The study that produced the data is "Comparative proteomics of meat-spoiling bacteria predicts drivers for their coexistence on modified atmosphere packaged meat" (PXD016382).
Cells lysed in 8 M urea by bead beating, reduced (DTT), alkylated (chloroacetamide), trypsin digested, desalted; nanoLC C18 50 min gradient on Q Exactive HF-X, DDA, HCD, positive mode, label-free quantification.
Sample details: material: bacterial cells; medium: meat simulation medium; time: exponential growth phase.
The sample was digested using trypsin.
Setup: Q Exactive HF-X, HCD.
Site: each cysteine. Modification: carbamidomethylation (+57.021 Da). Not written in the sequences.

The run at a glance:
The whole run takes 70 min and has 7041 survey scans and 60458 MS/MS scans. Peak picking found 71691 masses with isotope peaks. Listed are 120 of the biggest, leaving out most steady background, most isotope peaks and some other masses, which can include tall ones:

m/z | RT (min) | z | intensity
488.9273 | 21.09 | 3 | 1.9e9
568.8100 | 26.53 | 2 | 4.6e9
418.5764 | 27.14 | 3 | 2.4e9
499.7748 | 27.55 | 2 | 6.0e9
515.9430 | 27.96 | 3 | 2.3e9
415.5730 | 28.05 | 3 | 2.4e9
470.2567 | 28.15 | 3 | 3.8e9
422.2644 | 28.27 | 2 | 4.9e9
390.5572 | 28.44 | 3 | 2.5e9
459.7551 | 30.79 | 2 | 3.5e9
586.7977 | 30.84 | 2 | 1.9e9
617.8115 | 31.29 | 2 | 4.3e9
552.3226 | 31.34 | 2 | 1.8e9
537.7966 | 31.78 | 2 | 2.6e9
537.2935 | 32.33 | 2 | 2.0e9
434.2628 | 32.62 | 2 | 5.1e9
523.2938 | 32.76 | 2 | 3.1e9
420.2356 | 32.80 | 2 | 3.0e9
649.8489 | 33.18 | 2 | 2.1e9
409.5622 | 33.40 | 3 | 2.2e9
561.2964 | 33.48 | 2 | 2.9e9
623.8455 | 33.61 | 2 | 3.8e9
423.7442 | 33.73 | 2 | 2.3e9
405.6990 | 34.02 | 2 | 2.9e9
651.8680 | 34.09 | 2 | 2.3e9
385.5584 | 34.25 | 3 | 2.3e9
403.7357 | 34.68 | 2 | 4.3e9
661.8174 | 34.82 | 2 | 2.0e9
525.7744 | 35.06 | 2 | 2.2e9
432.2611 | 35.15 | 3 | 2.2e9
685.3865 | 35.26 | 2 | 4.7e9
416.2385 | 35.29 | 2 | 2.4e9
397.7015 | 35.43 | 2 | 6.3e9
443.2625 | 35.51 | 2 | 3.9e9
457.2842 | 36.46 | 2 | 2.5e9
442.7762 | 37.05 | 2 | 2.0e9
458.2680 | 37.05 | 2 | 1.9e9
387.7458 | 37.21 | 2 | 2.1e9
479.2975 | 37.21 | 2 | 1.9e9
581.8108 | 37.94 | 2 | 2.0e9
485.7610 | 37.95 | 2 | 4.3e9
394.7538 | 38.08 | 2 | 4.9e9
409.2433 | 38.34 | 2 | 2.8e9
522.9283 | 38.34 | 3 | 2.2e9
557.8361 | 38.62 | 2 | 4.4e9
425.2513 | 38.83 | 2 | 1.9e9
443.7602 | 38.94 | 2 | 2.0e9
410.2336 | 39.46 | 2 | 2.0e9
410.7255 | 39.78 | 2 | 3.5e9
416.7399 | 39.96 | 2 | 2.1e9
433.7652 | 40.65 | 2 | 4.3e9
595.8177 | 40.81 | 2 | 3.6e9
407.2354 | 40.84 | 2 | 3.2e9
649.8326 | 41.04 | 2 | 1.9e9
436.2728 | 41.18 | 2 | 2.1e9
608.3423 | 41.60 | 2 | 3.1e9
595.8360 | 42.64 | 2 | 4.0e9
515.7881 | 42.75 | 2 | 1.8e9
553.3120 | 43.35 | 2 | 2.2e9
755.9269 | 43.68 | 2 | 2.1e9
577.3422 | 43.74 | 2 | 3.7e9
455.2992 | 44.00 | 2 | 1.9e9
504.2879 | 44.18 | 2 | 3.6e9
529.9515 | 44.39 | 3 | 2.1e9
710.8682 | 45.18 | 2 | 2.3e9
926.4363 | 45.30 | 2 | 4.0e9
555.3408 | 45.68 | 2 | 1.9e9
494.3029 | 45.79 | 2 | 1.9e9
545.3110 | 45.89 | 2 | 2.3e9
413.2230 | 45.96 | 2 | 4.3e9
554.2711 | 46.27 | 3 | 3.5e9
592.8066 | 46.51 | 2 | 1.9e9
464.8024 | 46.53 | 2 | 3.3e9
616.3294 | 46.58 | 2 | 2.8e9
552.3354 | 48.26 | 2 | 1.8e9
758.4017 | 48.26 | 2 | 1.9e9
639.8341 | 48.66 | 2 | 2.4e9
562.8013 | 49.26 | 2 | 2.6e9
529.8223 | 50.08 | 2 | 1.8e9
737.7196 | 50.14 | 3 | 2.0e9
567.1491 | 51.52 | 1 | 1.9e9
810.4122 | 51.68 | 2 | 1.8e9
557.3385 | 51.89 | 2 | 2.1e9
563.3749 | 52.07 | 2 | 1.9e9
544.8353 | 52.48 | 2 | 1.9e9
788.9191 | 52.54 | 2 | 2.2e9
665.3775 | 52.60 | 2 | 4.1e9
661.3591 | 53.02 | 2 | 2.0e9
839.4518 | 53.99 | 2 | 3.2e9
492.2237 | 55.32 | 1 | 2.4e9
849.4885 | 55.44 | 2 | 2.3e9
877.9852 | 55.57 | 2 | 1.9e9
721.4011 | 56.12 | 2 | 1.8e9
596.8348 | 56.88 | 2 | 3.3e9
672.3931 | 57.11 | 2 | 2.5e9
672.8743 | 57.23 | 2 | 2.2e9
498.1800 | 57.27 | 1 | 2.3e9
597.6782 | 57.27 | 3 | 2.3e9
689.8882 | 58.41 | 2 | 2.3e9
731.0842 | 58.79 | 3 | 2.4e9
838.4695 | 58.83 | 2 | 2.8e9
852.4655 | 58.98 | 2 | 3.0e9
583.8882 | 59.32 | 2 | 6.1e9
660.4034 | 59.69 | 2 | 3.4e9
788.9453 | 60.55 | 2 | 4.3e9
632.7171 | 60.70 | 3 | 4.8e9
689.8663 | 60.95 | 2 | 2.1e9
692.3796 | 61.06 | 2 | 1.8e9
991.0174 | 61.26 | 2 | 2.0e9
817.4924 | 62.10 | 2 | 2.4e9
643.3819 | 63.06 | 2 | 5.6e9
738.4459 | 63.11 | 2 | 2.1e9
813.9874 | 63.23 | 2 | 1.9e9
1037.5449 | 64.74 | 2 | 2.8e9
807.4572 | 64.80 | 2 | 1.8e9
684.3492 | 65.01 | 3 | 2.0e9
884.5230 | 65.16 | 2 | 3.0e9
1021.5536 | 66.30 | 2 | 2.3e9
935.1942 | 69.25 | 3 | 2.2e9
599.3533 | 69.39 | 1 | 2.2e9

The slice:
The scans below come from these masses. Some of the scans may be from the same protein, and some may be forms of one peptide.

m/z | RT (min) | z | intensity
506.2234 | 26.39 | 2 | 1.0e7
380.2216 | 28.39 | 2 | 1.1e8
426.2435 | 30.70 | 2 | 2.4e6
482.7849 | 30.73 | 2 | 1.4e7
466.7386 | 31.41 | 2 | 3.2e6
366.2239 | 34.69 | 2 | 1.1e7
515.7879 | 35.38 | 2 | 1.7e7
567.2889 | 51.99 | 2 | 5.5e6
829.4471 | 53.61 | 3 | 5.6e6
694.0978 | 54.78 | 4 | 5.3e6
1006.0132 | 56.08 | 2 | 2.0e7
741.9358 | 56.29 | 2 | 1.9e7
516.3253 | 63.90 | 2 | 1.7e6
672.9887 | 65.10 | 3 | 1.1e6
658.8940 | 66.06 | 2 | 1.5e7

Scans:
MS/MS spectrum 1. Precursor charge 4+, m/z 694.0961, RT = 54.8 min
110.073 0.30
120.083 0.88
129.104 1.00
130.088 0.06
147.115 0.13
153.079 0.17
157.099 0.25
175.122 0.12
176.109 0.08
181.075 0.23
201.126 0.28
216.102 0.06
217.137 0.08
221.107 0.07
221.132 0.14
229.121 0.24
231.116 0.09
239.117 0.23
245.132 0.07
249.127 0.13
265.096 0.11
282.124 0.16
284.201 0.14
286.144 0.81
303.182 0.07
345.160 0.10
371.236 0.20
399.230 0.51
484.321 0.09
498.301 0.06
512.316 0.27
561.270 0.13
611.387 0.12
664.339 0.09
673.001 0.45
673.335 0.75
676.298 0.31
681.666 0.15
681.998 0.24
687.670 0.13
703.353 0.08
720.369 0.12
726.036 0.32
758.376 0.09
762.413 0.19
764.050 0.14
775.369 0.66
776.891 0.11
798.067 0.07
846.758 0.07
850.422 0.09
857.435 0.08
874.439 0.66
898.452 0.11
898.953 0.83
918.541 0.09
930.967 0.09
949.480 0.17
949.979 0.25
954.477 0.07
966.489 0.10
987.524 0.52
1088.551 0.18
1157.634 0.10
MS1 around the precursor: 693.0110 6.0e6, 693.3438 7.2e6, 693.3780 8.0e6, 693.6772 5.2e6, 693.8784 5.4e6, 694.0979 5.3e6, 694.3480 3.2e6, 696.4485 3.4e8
Putative peptide: no reliable match

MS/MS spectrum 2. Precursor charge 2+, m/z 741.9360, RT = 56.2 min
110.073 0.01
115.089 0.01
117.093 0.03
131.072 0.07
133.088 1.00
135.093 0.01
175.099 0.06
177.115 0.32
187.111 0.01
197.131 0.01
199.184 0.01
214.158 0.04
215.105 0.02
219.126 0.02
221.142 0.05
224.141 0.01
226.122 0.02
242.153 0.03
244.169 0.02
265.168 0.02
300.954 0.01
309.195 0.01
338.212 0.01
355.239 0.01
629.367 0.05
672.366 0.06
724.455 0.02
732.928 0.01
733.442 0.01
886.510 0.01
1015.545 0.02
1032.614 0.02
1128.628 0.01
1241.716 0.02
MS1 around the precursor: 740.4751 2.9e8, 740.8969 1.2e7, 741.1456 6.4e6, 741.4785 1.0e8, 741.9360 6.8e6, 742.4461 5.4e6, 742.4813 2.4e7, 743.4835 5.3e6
Putative peptide: QIILETIPGLEEK 90%
Annotated peaks: y6 672.366, y9 1015.545, y10 1128.628, y11 1241.716, b2 242.153, b3 355.239, b2-H2O 224.141, b3-NH3 338.212, a2 214.158, p-H2O++ 732.928

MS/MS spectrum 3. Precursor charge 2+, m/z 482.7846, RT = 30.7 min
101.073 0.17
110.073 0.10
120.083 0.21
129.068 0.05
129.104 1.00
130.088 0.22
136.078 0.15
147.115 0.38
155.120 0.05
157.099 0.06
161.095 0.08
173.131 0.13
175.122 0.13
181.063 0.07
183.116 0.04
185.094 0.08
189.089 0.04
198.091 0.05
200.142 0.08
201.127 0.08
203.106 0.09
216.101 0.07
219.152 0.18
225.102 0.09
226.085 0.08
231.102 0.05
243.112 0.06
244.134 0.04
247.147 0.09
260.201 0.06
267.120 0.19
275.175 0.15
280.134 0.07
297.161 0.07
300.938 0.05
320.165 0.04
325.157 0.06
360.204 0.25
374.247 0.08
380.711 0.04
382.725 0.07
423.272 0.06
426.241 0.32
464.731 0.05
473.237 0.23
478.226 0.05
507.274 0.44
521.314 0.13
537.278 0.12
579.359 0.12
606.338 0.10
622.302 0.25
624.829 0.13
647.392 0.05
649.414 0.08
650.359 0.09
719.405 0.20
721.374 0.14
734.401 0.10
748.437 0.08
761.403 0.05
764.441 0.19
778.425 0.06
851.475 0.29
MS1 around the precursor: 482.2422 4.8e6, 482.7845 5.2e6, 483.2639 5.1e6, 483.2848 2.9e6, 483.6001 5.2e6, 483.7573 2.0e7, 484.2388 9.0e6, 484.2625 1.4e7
Putative peptide: LSDKFVGAK 99%
Annotated peaks: y1 147.115, y3 275.175, y4 374.247, y5 521.314, y6 649.414, y7 764.441, y7++ 382.725, y8 851.475, y8++ 426.241, b2 201.127, y1-H2O 129.104, y1-NH3 130.088, y2-H2O 200.142, b2-H2O 183.116, a2 173.131, F immonium 120.083

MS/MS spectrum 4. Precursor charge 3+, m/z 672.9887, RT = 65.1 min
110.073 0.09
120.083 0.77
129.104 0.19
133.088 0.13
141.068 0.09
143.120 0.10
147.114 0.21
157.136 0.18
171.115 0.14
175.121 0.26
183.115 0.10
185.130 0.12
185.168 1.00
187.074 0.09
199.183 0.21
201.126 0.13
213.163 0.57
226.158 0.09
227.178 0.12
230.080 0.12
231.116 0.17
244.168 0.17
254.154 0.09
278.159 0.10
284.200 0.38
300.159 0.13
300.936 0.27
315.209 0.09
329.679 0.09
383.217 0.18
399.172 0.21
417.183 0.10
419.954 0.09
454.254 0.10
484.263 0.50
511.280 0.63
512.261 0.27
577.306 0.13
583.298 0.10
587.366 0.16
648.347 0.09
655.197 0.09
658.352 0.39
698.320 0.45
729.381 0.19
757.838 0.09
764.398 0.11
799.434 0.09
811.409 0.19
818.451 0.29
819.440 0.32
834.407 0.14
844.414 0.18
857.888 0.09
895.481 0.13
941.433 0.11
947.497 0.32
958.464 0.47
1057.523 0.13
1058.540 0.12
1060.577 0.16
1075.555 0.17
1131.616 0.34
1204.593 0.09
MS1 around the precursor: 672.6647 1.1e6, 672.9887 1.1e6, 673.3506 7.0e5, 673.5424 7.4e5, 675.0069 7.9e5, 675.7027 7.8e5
Putative peptide: no peptide assigned

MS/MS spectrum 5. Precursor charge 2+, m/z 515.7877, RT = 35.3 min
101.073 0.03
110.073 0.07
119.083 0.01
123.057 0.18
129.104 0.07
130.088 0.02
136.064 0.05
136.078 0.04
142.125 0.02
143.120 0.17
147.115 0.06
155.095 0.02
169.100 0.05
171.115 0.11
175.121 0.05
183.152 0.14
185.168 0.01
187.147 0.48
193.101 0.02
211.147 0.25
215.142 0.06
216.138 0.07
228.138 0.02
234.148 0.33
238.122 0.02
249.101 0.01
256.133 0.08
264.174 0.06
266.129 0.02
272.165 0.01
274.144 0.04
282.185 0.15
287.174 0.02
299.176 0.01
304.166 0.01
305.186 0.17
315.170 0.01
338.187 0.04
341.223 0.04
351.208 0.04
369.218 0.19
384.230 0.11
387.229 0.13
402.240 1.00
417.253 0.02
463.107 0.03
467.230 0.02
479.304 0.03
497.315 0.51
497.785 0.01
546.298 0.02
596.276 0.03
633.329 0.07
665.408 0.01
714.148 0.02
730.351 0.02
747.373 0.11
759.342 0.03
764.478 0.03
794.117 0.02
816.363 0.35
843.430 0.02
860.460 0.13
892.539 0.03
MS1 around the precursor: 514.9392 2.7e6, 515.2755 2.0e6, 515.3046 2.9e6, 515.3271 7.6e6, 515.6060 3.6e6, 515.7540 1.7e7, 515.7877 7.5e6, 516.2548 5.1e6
Putative peptide: AVLNSEIER 90%
Annotated peaks: y1 175.121, y2 304.166, y3 417.253, y4 546.298, y5 633.329, y6 747.373, y7 860.460, b2 171.115, y6-NH3 730.351, y7-NH3 843.430, a2 143.120
Likely co-fragmented peptide: TIGYEEYR (2+, m/z 515.75): b2 215.142, b3 272.165, y2 338.187, y3 467.230, y4 596.276, y5 759.342, y6 816.363

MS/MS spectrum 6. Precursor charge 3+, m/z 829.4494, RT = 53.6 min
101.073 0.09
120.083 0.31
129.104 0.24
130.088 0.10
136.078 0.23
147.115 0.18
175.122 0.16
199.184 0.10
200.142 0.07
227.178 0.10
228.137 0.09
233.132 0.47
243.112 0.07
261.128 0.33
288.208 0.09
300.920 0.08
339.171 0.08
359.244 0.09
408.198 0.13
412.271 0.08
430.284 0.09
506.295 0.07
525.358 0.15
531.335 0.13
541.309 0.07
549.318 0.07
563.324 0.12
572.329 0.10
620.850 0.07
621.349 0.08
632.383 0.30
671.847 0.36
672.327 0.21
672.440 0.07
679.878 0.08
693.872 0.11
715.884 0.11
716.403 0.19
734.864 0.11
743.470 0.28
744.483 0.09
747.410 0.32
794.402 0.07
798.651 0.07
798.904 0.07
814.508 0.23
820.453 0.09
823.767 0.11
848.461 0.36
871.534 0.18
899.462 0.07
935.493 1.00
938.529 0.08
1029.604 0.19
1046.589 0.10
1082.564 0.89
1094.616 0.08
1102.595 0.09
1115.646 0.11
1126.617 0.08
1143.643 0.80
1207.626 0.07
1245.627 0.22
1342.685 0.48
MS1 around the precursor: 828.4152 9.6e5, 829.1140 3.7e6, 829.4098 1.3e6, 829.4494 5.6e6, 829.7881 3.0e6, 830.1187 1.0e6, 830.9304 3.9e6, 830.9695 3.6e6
Putative peptide: GRVVIFAAGTGNPYFSTDTTAALR with an M+1 precursor 99%
Annotated peaks: y1 175.122, y2 288.208, y3 359.244, y4 430.284, y5 531.335, y6 632.383, y7 747.410, y8 848.461, y9 935.493, y10 1082.564, y11 1245.627, y12 1342.685, y12++ 671.847, b4 412.271, b5 525.358, b7 743.470, b8 814.508, b9 871.534, b11 1029.604, b12 1143.643, b12++ 572.329, b13++ 620.850, y15-H2O++ 798.904, b11-H2O++ 506.295, b12-NH3 1126.617, b12-H2O++ 563.324, b14-NH3++ 693.872, a12 1115.646, internal PY-CO 233.132, internal PY 261.128, internal PYF 408.198, F immonium 120.083, Y immonium 136.078, b13++ M+1 621.349

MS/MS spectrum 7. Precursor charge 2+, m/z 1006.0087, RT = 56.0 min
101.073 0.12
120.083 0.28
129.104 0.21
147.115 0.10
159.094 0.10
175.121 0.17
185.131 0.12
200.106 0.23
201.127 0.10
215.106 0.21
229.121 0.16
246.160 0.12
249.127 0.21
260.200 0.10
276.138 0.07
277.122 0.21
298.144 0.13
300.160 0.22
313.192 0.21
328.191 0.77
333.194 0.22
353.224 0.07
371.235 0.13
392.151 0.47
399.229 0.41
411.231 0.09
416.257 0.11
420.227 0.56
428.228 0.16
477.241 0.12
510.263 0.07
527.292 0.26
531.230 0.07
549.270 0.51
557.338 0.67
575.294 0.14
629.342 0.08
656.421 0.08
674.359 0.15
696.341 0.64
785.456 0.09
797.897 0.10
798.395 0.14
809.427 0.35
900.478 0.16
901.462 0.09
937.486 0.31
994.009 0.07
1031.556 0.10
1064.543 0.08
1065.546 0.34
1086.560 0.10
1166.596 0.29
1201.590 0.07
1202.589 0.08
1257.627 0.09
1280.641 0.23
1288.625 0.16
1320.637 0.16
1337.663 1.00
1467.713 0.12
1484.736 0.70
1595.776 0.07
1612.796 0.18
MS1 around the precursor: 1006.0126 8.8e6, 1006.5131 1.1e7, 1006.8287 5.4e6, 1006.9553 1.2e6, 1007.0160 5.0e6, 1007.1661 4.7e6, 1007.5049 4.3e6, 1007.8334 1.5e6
Putative peptide: VDLAQFGNTQQLFESSAR 99%
Annotated peaks: y1 175.121, y2 246.160, y3 333.194, y4 420.227, y5 549.270, y6 696.341, y7 809.427, y8 937.486, y9 1065.546, y10 1166.596, y11 1280.641, y12 1337.663, y13 1484.736, y14 1612.796, b2 215.106, b3 328.191, b4 399.229, b5 527.292, b6 674.359, b11 1202.589, y10-NH3++ 575.294, y12-NH3 1320.637, y13-NH3 1467.713, y14-NH3 1595.776, y14-H2O++ 797.897, y14-NH3++ 798.395, b5-NH3 510.263, a4 371.235, internal LA 185.131, internal AQ 200.106, internal DL-CO 201.127, internal DL 229.121, internal FE-CO 249.127, internal QF 276.138, internal FE 277.122, internal DLA 300.160, internal LAQ 313.192, internal LFES 477.241, Q immonium 101.073, F immonium 120.083

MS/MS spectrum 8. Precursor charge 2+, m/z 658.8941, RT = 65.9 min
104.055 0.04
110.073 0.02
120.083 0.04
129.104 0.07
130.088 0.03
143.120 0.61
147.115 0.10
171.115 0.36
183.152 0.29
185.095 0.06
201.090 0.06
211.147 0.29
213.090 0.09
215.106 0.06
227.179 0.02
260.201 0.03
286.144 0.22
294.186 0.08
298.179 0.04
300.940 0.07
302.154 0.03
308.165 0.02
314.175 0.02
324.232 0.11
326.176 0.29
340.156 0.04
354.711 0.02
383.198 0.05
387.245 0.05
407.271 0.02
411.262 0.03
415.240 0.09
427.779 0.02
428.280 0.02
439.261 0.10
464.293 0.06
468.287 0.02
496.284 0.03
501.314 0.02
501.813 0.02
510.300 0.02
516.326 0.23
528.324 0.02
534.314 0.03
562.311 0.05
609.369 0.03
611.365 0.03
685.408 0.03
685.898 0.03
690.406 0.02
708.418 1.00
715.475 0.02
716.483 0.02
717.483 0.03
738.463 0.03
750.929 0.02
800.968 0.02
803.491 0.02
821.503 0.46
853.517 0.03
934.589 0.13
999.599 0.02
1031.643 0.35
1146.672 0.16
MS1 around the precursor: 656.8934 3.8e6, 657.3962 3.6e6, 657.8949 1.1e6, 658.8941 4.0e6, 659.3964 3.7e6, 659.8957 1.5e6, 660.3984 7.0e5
Putative peptide: AVDPILPFGLFK 99%
Annotated peaks: y1 147.115, y2 294.186, y3 407.271, y4 464.293, y5 611.365, y6 708.418, y6++ 354.711, y7 821.503, y8 934.589, y9 1031.643, y9++ 516.326, y10 1146.672, b2 171.115, b3 286.144, b4 383.198, b5 496.284, b6 609.369, y1-H2O 129.104, y1-NH3 130.088, a2 143.120, a5 468.287, internal PI-CO 183.152, internal DP-CO 185.095, internal PI 211.147, internal DP 213.090, internal VD 215.106, internal IL 227.179, internal PFG 302.154, internal PIL 324.232, internal DPI 326.176, internal LPFG 415.240, internal DPIL 439.261, internal PFGLF 562.311, F immonium 120.083

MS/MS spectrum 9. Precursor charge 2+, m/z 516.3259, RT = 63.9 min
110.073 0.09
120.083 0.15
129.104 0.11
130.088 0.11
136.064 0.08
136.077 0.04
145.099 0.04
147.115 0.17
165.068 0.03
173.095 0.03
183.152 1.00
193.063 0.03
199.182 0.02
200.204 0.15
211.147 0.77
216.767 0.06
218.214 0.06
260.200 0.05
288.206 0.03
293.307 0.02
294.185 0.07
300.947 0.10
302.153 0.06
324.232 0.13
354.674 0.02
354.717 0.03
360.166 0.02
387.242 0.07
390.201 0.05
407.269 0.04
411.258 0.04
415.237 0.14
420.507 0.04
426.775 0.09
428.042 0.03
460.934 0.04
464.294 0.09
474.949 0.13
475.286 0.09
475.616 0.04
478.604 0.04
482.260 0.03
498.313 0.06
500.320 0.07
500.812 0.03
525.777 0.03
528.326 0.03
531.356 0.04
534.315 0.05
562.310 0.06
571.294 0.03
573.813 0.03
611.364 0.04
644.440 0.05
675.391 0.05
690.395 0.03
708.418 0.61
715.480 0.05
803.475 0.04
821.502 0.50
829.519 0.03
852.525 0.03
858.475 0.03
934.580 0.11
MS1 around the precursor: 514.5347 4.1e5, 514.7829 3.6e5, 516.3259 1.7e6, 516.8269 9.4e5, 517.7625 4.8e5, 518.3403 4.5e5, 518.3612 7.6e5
Compared with scan 8, this peptide measures about 285.14 Da lighter. The peaks in common include that scan's y1, y2, y3, y4, y5, y6, y7 and y8. Shifted by that mass: scan 8's b5 to 211.147 (b2 here), b6 to 324.232 (b3 here).
Putative peptide: PILPFGLFK 99%
Annotated peaks: y1 147.115, y2 294.185, y3 407.269, y4 464.294, y5 611.364, y6 708.418, y7 821.502, y7++ 411.258, y8 934.580, b2 211.147, b3 324.232, y1-H2O 129.104, y1-NH3 130.088, a2 183.152, internal PFG 302.153, internal LPFG 415.237, internal PFGLF 562.310, F immonium 120.083

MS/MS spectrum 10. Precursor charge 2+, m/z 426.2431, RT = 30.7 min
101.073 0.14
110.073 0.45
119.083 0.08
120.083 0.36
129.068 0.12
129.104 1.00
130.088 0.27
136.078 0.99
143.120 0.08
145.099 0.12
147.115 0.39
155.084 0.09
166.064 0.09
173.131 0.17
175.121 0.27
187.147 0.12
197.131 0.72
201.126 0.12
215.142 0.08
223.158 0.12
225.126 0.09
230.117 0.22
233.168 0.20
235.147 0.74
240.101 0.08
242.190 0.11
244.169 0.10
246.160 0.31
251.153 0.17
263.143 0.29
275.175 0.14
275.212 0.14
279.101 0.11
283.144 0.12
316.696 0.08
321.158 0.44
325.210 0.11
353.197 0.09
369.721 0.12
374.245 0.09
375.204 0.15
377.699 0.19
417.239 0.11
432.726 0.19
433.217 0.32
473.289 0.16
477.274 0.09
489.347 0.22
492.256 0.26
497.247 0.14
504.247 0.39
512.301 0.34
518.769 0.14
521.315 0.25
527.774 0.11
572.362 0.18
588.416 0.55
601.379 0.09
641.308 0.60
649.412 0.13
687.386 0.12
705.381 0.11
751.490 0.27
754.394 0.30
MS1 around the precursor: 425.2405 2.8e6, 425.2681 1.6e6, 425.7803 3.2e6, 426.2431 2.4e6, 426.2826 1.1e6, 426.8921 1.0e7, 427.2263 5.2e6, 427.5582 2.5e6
Compared with scan 3, the neutral mass is about 113.08 Da lighter. Recurring here: that scan's y1, y3, y4, y5 and y6.
Putative peptide: SDKFVGAK 90%
Annotated peaks: y1 147.115, y3 275.175, y4 374.245, y5 521.315, y6 649.412, y6++ 325.210, y1-H2O 129.104, y1-NH3 130.088, y2-NH3 201.126, y6-NH3++ 316.696, p-H2O++ 417.239, F immonium 120.083

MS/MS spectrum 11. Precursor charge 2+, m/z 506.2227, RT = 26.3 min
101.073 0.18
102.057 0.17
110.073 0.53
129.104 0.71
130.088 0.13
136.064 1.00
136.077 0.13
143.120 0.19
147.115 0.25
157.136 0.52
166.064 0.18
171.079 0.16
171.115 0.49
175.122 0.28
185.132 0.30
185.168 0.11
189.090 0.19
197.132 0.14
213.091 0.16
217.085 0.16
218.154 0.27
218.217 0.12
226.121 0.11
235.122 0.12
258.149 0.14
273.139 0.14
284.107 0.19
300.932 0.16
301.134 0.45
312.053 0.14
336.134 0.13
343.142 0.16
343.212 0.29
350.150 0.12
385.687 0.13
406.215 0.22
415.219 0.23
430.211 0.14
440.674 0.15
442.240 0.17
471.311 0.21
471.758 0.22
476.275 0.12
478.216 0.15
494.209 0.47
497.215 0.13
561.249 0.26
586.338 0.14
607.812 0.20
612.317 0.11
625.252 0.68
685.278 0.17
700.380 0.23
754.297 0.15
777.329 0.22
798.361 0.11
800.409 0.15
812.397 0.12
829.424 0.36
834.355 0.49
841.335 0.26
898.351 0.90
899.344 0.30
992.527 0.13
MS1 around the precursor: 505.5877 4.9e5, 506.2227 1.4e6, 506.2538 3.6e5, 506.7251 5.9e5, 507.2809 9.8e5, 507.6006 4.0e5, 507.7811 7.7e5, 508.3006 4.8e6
Putative peptide: IGSEMGM[Oxidation]DR 80% or IGSEM[Oxidation]GMDR 20%
Annotated peaks, taking the likeliest candidate: y1 175.122, y4 494.209, y5 625.252, y6 754.297, y7 841.335, y8 898.351, b2 171.115, b3 258.149, y4-CH4SO 430.211, y5-CH4SO 561.249, y7-CH4SO 777.329, y8-CH4SO 834.355, y8-H2O++ 440.674, a2 143.120, p-H2O++ 497.215, E immonium 102.057

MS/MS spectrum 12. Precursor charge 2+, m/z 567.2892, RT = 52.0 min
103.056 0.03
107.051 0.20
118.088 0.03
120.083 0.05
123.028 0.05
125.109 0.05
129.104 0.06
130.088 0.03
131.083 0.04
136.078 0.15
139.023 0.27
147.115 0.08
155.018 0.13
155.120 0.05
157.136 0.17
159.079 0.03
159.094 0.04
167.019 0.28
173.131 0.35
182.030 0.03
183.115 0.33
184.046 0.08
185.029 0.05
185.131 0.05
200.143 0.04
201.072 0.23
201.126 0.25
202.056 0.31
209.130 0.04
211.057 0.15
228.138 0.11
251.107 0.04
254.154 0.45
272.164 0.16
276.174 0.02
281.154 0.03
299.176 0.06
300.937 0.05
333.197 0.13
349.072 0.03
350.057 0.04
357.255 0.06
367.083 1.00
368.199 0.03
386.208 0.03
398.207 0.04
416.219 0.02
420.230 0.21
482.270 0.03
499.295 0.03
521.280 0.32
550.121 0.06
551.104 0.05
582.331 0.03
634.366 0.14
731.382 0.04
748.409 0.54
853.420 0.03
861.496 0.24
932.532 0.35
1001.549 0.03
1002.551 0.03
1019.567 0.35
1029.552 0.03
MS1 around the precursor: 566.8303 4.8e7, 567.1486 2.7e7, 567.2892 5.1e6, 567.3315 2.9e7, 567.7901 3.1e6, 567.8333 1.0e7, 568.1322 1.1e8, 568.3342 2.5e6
Putative peptide: FKESFVDYV 90%
Annotated peaks: y1 118.088, y2 281.154, b2 276.174, b7 853.420, F immonium 120.083, Y immonium 136.078

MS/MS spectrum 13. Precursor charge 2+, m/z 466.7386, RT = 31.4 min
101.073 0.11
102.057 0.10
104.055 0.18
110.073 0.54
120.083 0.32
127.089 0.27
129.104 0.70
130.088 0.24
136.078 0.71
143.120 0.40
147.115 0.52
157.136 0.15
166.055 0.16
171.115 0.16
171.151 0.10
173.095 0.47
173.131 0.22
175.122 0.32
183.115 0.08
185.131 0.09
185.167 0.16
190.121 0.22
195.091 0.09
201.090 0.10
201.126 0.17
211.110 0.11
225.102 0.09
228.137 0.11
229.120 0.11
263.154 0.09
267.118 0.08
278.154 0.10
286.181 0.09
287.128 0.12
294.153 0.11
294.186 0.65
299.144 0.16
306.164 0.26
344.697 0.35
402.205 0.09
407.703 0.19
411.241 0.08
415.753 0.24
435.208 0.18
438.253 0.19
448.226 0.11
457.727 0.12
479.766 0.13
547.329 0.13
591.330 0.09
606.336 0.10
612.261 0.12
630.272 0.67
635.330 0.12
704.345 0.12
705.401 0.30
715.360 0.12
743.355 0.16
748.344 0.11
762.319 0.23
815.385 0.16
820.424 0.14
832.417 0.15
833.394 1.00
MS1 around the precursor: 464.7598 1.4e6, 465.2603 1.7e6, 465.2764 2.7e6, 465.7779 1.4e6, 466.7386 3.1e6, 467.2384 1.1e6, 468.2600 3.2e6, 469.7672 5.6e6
Putative peptide: VQ[Ammonia-loss]SSIEMR 70% or other 30%
Annotated peaks: y1 175.122, y2 306.164, y3 435.208, y5 635.330, y7 833.394, b2 211.110, y6-H2O 704.345, y7-H2O 815.385, a2 183.115, p-H2O++ 457.727, E immonium 102.057, M immonium 104.055

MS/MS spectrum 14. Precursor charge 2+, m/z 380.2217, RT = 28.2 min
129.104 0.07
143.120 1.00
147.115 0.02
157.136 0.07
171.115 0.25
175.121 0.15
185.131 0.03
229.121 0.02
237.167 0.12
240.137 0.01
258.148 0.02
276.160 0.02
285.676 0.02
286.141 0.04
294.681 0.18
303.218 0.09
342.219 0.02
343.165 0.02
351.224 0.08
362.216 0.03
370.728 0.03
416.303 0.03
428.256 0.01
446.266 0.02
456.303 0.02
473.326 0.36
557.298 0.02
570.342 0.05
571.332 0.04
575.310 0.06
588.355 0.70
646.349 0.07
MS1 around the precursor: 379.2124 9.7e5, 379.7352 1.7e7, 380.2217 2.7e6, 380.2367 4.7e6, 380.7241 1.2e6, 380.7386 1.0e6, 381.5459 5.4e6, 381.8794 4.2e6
Putative peptide: no peptide assigned

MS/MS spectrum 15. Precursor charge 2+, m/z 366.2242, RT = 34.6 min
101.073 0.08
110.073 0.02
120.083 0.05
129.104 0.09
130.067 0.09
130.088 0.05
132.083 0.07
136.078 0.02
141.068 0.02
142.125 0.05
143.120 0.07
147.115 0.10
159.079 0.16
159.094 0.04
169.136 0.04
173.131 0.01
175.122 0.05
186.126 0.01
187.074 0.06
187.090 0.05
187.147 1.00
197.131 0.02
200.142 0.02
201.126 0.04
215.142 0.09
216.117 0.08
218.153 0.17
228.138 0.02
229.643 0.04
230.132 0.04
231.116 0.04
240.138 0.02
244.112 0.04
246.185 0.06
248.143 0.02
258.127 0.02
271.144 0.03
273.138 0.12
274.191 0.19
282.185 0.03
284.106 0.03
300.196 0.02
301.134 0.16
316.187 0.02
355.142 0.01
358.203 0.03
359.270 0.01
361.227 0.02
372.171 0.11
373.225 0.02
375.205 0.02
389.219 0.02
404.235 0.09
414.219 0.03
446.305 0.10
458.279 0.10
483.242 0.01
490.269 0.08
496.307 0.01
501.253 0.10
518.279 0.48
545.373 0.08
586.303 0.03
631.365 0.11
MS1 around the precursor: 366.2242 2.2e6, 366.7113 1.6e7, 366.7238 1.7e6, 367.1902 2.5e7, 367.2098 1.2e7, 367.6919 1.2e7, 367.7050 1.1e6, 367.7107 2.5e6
Putative peptide: DAVSIVK 99%
Annotated peaks: y1 147.115, y2 246.185, y3 359.270, y4 446.305, y5 545.373, b2 187.074, y1-H2O 129.104, y1-NH3 130.088, y4-NH3++ 215.142, y6-NH3++ 300.196, a2 159.079

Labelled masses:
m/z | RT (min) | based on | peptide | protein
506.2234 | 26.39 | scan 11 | IGSEMGM[Oxidation]DR (site uncertain) | pyrH
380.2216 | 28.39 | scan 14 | unassigned | -
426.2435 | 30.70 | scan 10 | SDKFVGAK | MFS transporter (A0A1D2LGI6)
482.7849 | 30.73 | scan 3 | LSDKFVGAK | MFS transporter (A0A1D2LGI6)
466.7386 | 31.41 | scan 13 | VQ[Ammonia-loss]SSIEMR (uncertain) | pyrH, if the peptide is right
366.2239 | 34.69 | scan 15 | DAVSIVK | tagG
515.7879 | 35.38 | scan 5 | AVLNSEIER | YdhG-like domain-containing protein (A0A1D2KM97)
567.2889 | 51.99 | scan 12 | FKESFVDYV | tagG
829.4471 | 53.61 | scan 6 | GRVVIFAAGTGNPYFSTDTTAALR with an M+1 precursor | pyrH
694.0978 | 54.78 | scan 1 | unassigned | -
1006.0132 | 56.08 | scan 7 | VDLAQFGNTQQLFESSAR | MFS transporter (A0A1D2LGI6)
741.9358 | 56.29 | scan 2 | QIILETIPGLEEK | YdhG-like domain-containing protein (A0A1D2KM97)
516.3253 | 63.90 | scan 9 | PILPFGLFK | MFS transporter (A0A1D2LGI6)
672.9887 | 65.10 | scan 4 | unassigned | -
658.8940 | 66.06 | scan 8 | AVDPILPFGLFK | MFS transporter (A0A1D2LGI6)

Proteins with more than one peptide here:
- Scans 2 and 5: 2 peptides of YdhG-like domain-containing protein (BTBSAS_50038, A0A1D2KM97). These scans cover residues 27-39 and 113-121 of its 126 residues.
- Scans 3, 7, 8, 9 and 10: 5 peptides of MFS transporter (CNY62_05755, A0A1D2LGI6). These scans cover residues 247-258 and 420-446 of its 495 residues.
- Scans 6 and 11: 2 peptides of Uridylate kinase (pyrH, A0A1D2LKR8). These scans cover residues 62-70 and 126-149 of its 241 residues. Scan 13 may belong here too.
- Scans 12 and 15: 2 peptides of Transport permease protein (tagG, A0A2X0R2S0). These scans cover residues 3-9 and 260-268 of its 268 residues.